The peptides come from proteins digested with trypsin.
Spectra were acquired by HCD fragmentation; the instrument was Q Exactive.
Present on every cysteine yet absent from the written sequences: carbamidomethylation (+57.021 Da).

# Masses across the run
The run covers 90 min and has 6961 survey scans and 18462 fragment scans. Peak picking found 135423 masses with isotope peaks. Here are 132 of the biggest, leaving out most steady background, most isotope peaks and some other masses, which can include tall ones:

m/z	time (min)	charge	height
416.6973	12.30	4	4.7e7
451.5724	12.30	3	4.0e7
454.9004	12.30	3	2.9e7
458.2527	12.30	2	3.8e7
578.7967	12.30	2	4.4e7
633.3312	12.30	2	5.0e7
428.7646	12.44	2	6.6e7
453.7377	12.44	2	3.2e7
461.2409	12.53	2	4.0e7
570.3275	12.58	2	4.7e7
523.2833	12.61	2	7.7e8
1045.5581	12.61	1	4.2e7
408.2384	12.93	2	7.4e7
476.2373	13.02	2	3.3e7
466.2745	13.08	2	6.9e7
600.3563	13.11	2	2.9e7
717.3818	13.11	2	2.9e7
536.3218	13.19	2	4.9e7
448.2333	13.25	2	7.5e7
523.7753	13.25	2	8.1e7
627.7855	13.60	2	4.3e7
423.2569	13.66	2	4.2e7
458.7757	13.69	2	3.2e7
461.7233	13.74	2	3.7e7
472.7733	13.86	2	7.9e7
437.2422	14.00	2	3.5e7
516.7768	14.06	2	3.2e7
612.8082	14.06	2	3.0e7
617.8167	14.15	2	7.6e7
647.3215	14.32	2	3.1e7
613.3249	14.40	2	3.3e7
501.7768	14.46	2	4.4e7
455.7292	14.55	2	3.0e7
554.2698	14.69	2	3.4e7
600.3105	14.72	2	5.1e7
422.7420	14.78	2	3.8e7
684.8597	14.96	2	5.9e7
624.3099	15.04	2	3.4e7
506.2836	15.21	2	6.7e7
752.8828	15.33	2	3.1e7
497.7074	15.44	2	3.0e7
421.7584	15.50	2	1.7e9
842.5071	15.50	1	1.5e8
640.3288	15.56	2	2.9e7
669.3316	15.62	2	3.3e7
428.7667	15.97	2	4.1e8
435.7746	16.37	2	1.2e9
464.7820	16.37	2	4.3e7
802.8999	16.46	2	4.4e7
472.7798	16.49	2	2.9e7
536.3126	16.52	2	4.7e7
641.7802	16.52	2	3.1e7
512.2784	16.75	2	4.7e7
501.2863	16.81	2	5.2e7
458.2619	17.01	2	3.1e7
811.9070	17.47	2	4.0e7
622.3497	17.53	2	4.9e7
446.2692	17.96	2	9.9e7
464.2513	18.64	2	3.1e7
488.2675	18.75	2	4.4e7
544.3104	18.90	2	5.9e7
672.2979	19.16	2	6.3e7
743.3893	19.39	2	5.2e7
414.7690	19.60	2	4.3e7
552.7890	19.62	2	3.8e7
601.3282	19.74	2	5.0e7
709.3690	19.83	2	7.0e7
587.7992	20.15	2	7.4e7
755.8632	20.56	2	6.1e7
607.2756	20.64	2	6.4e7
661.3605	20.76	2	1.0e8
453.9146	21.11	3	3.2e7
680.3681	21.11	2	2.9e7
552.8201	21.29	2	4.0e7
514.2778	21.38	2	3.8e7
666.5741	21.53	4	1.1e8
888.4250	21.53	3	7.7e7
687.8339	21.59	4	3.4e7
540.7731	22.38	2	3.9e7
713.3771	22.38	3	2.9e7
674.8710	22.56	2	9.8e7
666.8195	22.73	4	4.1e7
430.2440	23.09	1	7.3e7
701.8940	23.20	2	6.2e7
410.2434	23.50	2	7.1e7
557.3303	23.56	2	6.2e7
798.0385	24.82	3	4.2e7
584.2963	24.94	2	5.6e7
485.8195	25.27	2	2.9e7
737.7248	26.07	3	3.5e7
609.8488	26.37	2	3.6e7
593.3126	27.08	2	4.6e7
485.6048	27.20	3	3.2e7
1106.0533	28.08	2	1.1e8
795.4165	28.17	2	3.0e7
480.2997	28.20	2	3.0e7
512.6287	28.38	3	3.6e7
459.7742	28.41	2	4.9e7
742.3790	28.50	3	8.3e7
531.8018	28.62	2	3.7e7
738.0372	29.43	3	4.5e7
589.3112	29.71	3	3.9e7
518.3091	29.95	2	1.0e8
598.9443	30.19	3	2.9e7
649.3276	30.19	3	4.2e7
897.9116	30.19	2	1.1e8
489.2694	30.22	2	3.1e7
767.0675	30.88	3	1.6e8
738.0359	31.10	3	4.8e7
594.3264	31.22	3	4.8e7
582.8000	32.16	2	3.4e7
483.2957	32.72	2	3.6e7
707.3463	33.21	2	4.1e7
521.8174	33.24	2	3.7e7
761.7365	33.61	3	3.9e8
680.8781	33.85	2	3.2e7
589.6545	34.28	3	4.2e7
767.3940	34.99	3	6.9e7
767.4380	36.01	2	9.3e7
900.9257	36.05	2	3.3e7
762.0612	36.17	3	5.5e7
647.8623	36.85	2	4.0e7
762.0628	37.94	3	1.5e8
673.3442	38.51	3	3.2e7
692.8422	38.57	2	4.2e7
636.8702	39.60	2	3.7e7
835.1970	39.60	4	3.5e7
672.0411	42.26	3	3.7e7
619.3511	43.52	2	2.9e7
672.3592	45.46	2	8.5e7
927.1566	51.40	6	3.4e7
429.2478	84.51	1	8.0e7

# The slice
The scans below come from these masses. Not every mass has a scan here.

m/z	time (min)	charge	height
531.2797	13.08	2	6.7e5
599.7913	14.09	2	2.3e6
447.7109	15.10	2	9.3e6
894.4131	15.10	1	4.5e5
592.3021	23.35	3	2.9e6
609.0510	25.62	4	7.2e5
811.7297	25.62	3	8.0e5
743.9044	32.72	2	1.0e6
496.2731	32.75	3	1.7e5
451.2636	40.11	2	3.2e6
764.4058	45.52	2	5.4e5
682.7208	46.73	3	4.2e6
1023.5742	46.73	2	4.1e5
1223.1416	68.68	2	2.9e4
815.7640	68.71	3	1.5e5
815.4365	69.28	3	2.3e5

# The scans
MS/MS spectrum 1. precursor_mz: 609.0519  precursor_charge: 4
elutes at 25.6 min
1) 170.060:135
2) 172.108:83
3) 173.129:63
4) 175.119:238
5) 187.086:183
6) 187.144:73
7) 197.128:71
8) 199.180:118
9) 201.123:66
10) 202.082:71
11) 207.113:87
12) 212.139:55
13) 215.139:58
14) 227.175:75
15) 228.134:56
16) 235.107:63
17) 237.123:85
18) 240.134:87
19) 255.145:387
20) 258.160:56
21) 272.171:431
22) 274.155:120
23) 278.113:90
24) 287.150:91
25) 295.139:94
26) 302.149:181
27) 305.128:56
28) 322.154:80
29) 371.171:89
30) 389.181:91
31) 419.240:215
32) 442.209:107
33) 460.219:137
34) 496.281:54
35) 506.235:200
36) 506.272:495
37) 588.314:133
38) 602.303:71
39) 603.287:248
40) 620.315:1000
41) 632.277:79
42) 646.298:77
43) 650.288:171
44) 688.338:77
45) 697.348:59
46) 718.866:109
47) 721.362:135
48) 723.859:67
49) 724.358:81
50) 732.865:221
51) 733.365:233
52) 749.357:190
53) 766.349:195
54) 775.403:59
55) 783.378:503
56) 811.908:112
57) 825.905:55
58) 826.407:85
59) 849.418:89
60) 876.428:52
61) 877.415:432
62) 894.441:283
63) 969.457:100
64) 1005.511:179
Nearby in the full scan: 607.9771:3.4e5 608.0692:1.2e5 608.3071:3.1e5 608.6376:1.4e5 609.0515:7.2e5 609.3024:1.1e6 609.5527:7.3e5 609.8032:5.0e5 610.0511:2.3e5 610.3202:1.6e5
Best candidate: FRSDGSVQKPGFSAWYNSFPR
Confidence: 99%
What each peak is: 175.12 is y1; 202.08 is int NS; 207.11 is int FS-CO; 228.13 is int VQ; 235.11 is int FS; 255.15 is y2-NH3; 272.17 is y2; 278.11 is int YN; 287.15 is b2-NH3; 302.15 is y5-NH3²⁺; 389.18 is int PGFS; 419.24 is y3; 460.22 is int PGFSA; 506.24 is b4; 506.27 is y4; 602.30 is y5-H2O; 603.29 is y5-NH3; 620.32 is y5; 632.28 is b6-H2O; 646.30 is int PGFSAW; 650.29 is b6; 688.34 is b13-H2O²⁺; 697.35 is b13²⁺; 721.36 is a7; 723.86 is b14-H2O²⁺; 724.36 is b14-NH3²⁺; 732.87 is b14²⁺; 733.37 is b14²⁺ 13C; 749.36 is b7; 766.35 is y6-NH3; 783.38 is y6; 825.91 is b15²⁺; 826.41 is b15²⁺ 13C; 849.42 is a8; 877.42 is b8; 969.46 is y7; 1005.51 is b9

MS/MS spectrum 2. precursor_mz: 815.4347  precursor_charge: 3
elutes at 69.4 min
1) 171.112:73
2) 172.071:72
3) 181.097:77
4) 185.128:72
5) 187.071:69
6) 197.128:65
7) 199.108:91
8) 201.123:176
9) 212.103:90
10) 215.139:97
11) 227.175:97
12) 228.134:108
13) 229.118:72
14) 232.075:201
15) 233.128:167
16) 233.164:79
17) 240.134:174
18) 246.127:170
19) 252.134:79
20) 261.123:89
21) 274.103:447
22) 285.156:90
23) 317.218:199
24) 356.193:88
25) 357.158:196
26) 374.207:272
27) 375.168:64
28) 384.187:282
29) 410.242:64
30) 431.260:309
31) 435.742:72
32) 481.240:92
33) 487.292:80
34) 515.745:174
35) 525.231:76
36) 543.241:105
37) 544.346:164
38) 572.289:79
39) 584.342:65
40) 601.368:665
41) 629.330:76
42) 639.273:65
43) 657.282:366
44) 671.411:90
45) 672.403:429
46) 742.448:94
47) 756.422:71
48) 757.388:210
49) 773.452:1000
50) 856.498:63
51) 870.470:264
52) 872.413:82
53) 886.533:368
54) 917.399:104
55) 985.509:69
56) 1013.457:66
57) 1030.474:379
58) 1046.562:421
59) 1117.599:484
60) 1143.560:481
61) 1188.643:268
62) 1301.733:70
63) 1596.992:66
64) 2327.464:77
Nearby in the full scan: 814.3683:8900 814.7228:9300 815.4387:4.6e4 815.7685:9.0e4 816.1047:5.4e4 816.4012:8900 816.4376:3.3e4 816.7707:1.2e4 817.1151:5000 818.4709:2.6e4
Best candidate: SADPTANPYLLLAACLTAGLNGIK
Confidence: 99%
What each peak is: 171.11 is int GL; 172.07 is int NG; 181.10 is int PT-H2O; 185.13 is int LA; 187.07 is int AD; 197.13 is int LT-H2O; 199.11 is int PT; 212.10 is int NP; 215.14 is int LT; 227.18 is int LL; 228.13 is int LN; 232.08 is int AC; 233.13 is int PY-CO; 261.12 is int PY; 274.10 is b3; 285.16 is int GLN; 317.22 is y3; 356.19 is int AGLN; 374.21 is int PYL; 375.17 is int NPY; 384.19 is int PTAN; 431.26 is y4; 481.24 is int PTANP; 487.29 is int PYLL; 525.23 is b6-H2O; 543.24 is b6; 544.35 is y5; 584.34 is y6-NH3; 601.37 is y6; 639.27 is b7-H2O; 657.28 is b7; 671.41 is int PYLLLA; 672.40 is y7; 756.42 is y8-NH3; 773.45 is y8; 886.53 is y9; 917.40 is b9; 1013.46 is b10-NH3; 1030.47 is b10; 1046.56 is y10; 1117.60 is y11; 1143.56 is b11; 1188.64 is y12; 1301.73 is y13

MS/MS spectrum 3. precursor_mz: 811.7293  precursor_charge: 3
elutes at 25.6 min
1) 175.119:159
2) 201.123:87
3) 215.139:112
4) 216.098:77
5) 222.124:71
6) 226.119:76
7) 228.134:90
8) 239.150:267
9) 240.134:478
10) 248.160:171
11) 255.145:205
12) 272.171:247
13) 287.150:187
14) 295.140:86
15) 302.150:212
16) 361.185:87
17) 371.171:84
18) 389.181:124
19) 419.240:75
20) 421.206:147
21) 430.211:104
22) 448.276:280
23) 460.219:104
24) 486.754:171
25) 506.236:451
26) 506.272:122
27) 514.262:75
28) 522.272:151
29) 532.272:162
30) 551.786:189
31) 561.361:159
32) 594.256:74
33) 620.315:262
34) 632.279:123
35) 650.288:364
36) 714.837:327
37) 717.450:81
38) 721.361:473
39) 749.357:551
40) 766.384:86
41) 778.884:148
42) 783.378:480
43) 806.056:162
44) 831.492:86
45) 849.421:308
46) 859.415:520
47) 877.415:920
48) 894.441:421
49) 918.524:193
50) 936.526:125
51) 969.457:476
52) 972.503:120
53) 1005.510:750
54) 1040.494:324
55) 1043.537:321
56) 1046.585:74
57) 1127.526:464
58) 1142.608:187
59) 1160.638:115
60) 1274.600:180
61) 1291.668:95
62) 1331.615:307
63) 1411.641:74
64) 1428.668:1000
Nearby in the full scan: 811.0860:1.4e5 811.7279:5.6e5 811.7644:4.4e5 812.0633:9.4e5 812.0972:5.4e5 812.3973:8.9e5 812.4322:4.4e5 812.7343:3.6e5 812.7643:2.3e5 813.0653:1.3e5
Same neutral mass as scan 1, at another charge and at about the same time. Shared peaks include scan 1's b9, y1, y2, y3, y4, y5, y6 and y7.
Best candidate: FRSDGSVQKPGFSAWYNSFPR
Confidence: 99%
What each peak is: 175.12 is y1; 228.13 is int VQ; 255.15 is y2-NH3; 272.17 is y2; 287.15 is b2-NH3; 302.15 is y5-NH3²⁺; 389.18 is int PGFS; 419.24 is y3; 460.22 is int PGFSA; 506.24 is b4; 506.27 is y4; 551.79 is b10²⁺; 620.32 is y5; 632.28 is b6-H2O; 650.29 is b6; 714.84 is y12²⁺; 721.36 is a7; 749.36 is b7; 778.88 is y13²⁺; 783.38 is y6; 806.06 is parent-NH3³⁺; 849.42 is a8; 877.42 is b8; 969.46 is y7; 1005.51 is b9; 1040.49 is y8; 1127.53 is y9; 1274.60 is y10; 1331.62 is y11; 1411.64 is y12-NH3; 1428.67 is y12

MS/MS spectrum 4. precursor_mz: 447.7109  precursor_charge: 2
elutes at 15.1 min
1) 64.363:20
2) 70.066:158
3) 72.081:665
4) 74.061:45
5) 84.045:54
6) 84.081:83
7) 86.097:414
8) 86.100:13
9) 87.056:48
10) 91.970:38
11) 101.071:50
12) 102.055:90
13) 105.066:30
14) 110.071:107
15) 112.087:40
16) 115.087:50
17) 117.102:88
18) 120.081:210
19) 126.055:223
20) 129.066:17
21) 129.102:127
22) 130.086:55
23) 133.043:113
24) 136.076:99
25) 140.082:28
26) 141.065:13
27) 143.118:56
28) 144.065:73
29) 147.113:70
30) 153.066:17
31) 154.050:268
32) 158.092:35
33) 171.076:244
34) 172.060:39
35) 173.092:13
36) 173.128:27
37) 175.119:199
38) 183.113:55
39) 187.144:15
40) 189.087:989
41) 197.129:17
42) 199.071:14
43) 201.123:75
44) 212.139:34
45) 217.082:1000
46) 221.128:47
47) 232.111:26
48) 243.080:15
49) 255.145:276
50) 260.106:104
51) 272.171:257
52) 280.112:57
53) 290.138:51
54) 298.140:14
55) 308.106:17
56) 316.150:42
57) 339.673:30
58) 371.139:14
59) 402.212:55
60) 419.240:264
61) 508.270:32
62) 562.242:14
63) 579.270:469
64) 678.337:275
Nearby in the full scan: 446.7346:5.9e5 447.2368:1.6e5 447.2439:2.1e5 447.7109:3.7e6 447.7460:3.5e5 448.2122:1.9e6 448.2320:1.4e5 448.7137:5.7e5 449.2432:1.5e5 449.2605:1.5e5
Best candidate: SEVCFPR
Confidence: 95%
What each peak is: 70.07 is imm. P; 72.08 is imm. V; 84.05 is imm. E-H2O; 102.06 is imm. E; 112.09 is imm. R-NH3; 120.08 is imm. F; 133.04 is imm. C(cam); 158.09 is y1-NH3; 175.12 is y1; 189.09 is a2; 199.07 is b2-H2O; 217.08 is b2; 232.11 is int VC-CO; 255.15 is y2-NH3; 260.11 is int VC; 272.17 is y2; 280.11 is int CF-CO; 290.14 is y4²⁺; 298.14 is b3-H2O; 308.11 is int CF; 316.15 is b3; 339.67 is y5²⁺; 402.21 is y3-NH3; 419.24 is y3; 562.24 is y4-NH3; 579.27 is y4; 678.34 is y5

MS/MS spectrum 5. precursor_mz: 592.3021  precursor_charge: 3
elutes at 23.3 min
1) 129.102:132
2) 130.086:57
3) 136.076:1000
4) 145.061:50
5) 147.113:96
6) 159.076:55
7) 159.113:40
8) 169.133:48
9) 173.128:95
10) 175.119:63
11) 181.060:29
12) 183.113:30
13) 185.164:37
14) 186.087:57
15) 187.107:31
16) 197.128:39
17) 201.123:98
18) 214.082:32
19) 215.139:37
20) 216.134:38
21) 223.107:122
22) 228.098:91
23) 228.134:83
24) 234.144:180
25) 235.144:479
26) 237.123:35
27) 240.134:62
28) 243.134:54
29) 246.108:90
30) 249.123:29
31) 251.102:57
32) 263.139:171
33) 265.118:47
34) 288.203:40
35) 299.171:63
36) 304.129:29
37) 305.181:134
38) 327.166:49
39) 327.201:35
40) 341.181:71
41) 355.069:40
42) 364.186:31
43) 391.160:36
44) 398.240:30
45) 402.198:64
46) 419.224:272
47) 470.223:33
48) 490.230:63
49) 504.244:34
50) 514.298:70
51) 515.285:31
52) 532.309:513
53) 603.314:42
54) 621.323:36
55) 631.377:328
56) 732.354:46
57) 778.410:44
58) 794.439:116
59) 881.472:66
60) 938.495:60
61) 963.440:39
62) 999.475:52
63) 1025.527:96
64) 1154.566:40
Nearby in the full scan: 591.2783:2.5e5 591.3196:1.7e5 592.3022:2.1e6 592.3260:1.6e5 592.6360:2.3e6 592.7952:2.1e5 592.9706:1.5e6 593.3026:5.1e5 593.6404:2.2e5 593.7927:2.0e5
Best candidate: VYTGSLESGSYVLNASK
Confidence: 99%
What each peak is: 129.10 is y1-H2O; 130.09 is y1-NH3; 136.08 is imm. Y; 145.06 is int GS; 147.11 is y1; 159.08 is int TG; 173.13 is int SL-CO; 183.11 is int SL-H2O; 186.09 is int NA; 201.12 is int SL; 215.14 is int LE-CO; 216.13 is y2-H2O; 223.11 is int SY-CO; 228.10 is int TGS-H2O; 228.13 is int LN; 234.14 is y2; 235.14 is a2; 237.12 is int YT-CO; 243.13 is int LE; 246.11 is int TGS; 251.10 is int SY; 263.14 is b2; 265.12 is int YT; 299.17 is int LNA; 305.18 is y3; 327.20 is int VLN; 364.19 is b3; 398.24 is int VLNA; 402.20 is y4-NH3; 419.22 is y4; 490.23 is b5-H2O; 514.30 is y5-H2O; 515.29 is y5-NH3; 532.31 is y5; 603.31 is b6-H2O; 621.32 is b6; 631.38 is y6; 732.35 is b7-H2O; 794.44 is y7; 881.47 is y8; 938.50 is y9; 963.44 is b10-H2O; 1025.53 is y10; 1154.57 is y11

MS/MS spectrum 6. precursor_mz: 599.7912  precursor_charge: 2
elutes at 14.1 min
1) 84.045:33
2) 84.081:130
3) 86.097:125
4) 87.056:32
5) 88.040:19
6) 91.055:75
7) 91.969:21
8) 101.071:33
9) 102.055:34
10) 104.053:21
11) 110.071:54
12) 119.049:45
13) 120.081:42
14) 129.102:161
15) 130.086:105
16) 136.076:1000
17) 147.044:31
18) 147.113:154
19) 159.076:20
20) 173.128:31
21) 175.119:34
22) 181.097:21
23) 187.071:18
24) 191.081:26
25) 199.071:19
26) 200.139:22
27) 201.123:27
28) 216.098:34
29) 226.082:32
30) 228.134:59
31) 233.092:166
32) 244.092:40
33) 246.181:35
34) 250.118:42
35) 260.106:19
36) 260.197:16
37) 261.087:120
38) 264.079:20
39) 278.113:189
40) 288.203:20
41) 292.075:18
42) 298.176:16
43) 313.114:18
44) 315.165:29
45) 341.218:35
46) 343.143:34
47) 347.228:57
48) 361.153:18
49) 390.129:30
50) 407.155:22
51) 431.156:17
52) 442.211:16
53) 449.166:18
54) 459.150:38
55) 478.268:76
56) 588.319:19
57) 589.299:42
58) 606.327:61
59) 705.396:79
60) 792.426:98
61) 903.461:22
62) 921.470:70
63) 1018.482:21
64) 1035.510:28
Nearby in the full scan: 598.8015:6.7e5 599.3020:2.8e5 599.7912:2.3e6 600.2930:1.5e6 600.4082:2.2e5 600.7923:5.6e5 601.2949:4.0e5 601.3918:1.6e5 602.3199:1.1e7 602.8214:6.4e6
Best candidate: YNESVQMTVK
Confidence: 99%
What each peak is: 84.05 is imm. E-H2O; 84.08 is imm. K-NH3; 87.06 is imm. N; 101.07 is imm. Q; 102.06 is imm. E; 104.05 is imm. M; 129.10 is y1-H2O; 130.09 is y1-NH3; 136.08 is imm. Y; 147.11 is y1; 173.13 is int TV-CO; 200.14 is int VQ-CO; 201.12 is int TV; 216.10 is int NE-CO; 226.08 is int NE-H2O; 228.13 is int VQ; 244.09 is int NE; 246.18 is y2; 250.12 is a2; 260.11 is b2-H2O; 261.09 is b2-NH3; 278.11 is b2; 315.17 is int SVQ; 343.14 is int QMT-H2O; 347.23 is y3; 361.15 is int QMT; 390.13 is b3-NH3; 407.16 is b3; 478.27 is y4; 588.32 is y5-H2O; 589.30 is y5-NH3; 606.33 is y5; 705.40 is y6; 792.43 is y7; 903.46 is y8-H2O; 921.47 is y8; 1018.48 is y9-NH3; 1035.51 is y9

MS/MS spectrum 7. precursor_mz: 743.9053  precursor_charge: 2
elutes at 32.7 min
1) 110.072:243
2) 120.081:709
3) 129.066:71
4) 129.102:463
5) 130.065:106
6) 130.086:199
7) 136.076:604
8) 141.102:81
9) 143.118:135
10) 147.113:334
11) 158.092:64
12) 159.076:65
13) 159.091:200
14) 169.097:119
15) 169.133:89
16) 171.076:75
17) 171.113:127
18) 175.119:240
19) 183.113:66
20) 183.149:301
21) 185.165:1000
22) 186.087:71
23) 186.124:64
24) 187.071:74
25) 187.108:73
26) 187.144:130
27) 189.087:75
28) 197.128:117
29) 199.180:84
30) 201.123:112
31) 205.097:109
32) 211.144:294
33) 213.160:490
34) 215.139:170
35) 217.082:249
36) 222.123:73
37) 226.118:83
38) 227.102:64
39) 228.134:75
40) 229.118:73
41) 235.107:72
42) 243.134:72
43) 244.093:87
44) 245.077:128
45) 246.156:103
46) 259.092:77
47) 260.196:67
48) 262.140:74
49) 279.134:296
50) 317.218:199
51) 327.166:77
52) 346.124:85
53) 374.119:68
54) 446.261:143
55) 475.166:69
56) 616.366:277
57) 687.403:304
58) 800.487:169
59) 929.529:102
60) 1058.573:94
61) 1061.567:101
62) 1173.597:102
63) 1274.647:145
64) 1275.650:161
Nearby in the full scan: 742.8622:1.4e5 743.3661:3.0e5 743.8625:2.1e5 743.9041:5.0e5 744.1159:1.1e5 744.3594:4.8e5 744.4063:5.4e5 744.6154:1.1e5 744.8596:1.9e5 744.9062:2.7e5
Best candidate: VLTDEELAGIEGLK
Confidence: 99%
What each peak is: 129.10 is y1-H2O; 130.09 is y1-NH3; 147.11 is y1; 185.17 is a2; 213.16 is b2; 260.20 is y2; 317.22 is y3; 346.12 is int TDE; 374.12 is int DEE; 446.26 is y4; 475.17 is int TDEE; 616.37 is y6; 687.40 is y7; 800.49 is y8; 929.53 is y9; 1058.57 is y10; 1173.60 is y11; 1274.65 is y12; 1275.65 is y12 13C

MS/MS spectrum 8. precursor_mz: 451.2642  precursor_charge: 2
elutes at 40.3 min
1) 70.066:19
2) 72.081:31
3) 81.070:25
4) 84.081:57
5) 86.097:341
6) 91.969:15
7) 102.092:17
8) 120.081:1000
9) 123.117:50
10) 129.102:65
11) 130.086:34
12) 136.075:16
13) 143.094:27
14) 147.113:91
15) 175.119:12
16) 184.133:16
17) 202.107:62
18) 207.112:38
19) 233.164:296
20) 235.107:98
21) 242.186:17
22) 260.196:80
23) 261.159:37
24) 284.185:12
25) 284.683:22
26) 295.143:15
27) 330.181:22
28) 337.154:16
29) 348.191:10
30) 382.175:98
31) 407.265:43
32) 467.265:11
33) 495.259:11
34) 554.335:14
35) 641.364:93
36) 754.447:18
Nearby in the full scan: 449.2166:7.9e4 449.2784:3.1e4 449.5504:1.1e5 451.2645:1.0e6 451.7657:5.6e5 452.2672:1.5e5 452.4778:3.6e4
Best candidate: FLSFFLK
Confidence: 99%
What each peak is: 84.08 is imm. K-NH3; 86.10 is imm. L/I; 120.08 is imm. F; 129.10 is y1-H2O; 130.09 is y1-NH3; 147.11 is y1; 207.11 is int SF-CO; 233.16 is a2; 235.11 is int SF; 242.19 is y2-H2O; 260.20 is y2; 261.16 is b2; 295.14 is int FF; 330.18 is b3-H2O; 348.19 is b3; 382.18 is int SFF; 407.27 is y3; 467.27 is a4; 495.26 is b4; 554.34 is y4; 641.36 is y5; 754.45 is y6

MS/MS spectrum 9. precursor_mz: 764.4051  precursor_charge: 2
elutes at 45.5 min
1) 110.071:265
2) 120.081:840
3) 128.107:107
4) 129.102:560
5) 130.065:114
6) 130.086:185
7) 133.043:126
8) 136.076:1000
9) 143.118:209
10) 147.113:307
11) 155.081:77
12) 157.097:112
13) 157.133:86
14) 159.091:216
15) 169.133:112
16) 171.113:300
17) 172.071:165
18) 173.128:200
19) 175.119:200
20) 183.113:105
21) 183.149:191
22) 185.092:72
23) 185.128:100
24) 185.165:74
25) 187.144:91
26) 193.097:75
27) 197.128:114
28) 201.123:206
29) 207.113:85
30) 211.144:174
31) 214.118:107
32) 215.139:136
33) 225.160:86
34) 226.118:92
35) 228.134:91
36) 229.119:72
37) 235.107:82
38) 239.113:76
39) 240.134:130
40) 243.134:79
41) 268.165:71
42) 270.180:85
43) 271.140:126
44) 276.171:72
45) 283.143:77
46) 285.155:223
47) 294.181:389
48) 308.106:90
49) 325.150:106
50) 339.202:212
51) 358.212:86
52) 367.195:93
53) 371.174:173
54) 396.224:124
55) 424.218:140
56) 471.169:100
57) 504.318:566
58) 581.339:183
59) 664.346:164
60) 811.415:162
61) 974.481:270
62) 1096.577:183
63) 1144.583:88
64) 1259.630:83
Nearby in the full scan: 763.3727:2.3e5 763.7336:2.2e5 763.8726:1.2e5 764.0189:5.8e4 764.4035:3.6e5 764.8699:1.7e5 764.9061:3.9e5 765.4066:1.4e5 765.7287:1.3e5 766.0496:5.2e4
Best candidate: LGVNGLYFCPIFK
Confidence: 99%
What each peak is: 120.08 is imm. F; 129.10 is y1-H2O; 130.09 is y1-NH3; 133.04 is imm. C(cam); 136.08 is imm. Y; 143.12 is a2; 147.11 is y1; 157.10 is int GV; 171.11 is b2; 172.07 is int NG; 183.15 is int PI-CO; 211.14 is int PI; 214.12 is int VN; 270.18 is b3; 271.14 is int GVN; 276.17 is y2-H2O; 285.16 is int NGL; 294.18 is y2; 308.11 is int FC; 358.21 is int PIF; 367.20 is b4-NH3; 371.17 is int CPI; 424.22 is b5-NH3; 471.17 is int YFC; 504.32 is y4; 664.35 is y5; 811.42 is y6; 974.48 is y7; 1144.58 is y9

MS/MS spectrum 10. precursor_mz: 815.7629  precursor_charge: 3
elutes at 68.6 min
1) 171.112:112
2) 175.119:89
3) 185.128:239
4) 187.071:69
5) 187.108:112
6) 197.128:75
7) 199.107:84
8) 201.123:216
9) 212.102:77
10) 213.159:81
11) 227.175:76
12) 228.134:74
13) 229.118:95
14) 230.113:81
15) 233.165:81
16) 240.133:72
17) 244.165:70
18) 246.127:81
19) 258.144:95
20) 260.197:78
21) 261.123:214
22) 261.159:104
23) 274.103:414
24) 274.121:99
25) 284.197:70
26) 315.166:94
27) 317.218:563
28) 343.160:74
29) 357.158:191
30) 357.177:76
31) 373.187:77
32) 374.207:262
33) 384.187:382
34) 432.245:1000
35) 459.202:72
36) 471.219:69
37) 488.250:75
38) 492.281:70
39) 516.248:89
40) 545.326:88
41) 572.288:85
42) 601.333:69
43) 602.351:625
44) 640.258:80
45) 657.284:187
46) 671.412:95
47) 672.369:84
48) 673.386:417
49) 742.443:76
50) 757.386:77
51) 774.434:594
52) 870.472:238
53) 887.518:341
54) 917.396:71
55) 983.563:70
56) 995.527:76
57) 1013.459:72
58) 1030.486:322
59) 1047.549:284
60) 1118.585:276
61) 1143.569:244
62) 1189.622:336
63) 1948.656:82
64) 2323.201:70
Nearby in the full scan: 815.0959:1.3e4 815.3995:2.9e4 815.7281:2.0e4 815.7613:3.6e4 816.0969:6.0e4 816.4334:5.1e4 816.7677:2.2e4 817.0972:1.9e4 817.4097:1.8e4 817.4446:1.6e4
Compared with scan 2, the neutral mass is about 0.98 Da heavier. The peaks in common include that scan's b3, b7, b9, b10, b11 and y3. Moved by the same mass: scan 2's y4 to 432.25, y5 to 545.33, y6 to 602.35, y7 to 673.39, y8 to 774.43.
Best candidate: SADPTANPYLLLAACLTAGLN[Deamidated]GIK
Confidence: 99%
What each peak is: 171.11 is int GL; 185.13 is int LA; 187.07 is int AD; 199.11 is int PT; 201.12 is int LN[Deamidated]-CO; 212.10 is int NP; 227.18 is int LL; 229.12 is int LN[Deamidated]; 230.11 is int TAG; 246.13 is int CL-CO; 260.20 is y2; 261.12 is int PY; 274.10 is b3; 274.12 is int CL; 317.22 is y3; 343.16 is int GLN[Deamidated]G; 357.18 is int AGLN[Deamidated]; 374.21 is int PYL; 384.19 is int PTAN; 432.25 is y4; 488.25 is int NPYL; 545.33 is y5; 602.35 is y6; 640.26 is b7-NH3; 657.28 is b7; 671.41 is int PYLLLA; 673.39 is y7; 774.43 is y8; 887.52 is y9; 917.40 is b9; 1013.46 is b10-NH3; 1030.49 is b10; 1047.55 is y10; 1118.59 is y11; 1143.57 is b11; 1189.62 is y12

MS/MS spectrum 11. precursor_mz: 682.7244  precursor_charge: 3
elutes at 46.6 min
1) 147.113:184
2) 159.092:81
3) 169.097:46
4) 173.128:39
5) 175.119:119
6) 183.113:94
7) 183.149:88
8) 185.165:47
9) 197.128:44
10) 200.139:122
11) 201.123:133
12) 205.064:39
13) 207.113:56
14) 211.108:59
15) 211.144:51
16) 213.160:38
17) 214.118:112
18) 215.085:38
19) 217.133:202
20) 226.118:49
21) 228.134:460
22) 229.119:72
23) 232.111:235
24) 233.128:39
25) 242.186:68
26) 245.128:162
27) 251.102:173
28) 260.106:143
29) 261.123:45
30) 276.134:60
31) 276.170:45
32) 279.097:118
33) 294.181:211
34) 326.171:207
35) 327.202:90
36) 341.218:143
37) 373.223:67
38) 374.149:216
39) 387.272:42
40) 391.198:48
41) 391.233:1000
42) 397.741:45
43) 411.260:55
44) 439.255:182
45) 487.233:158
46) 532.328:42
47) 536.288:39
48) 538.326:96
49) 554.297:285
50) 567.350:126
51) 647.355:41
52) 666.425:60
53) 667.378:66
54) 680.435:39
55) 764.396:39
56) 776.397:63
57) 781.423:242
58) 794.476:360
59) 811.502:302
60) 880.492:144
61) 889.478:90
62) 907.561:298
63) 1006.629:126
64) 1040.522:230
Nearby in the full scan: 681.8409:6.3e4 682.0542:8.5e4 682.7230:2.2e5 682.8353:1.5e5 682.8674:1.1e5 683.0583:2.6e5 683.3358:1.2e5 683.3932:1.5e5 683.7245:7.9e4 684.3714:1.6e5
Best candidate: LNIKPIDLVCVNLYPFK
Confidence: 99%
What each peak is: 147.11 is y1; 183.15 is int PI-CO; 185.17 is int LV-CO; 200.14 is a2; 201.12 is int ID-CO; 211.11 is b2-NH3; 211.14 is int PI; 213.16 is int LV; 214.12 is int VN; 217.13 is int PF-CO; 228.13 is b2; 229.12 is int ID; 232.11 is int VC-CO; 233.13 is int YP-CO; 242.19 is int IK; 245.13 is int PF; 260.11 is int VC; 261.12 is int YP; 276.17 is y2-H2O; 294.18 is y2; 326.17 is int PID; 327.20 is int VNL; 341.22 is b3; 373.22 is y3-H2O; 374.15 is int CVN; 391.20 is int NLY; 391.23 is y3; 397.74 is b7²⁺; 439.26 is int PIDL; 487.23 is int CVNL; 536.29 is y4-H2O; 538.33 is int PIDLV; 554.30 is y4; 667.38 is y5; 764.40 is y6-NH3; 781.42 is y6; 794.48 is b7; 880.49 is y7; 907.56 is b8; 1006.63 is b9; 1040.52 is y8

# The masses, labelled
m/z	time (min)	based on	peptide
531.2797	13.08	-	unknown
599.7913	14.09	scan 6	YNESVQMTVK
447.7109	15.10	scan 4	SEVCFPR
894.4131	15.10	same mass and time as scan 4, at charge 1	SEVCFPR
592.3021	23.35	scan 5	VYTGSLESGSYVLNASK
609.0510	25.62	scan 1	FRSDGSVQKPGFSAWYNSFPR
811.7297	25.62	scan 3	FRSDGSVQKPGFSAWYNSFPR
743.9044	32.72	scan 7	VLTDEELAGIEGLK
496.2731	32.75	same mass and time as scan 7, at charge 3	VLTDEELAGIEGLK
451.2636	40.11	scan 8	FLSFFLK
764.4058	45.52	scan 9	LGVNGLYFCPIFK
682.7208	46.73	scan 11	LNIKPIDLVCVNLYPFK
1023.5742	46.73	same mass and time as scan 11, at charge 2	LNIKPIDLVCVNLYPFK
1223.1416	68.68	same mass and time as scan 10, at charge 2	SADPTANPYLLLAACLTAGLN[Deamidated]GIK
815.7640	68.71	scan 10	SADPTANPYLLLAACLTAGLN[Deamidated]GIK
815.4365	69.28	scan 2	SADPTANPYLLLAACLTAGLNGIK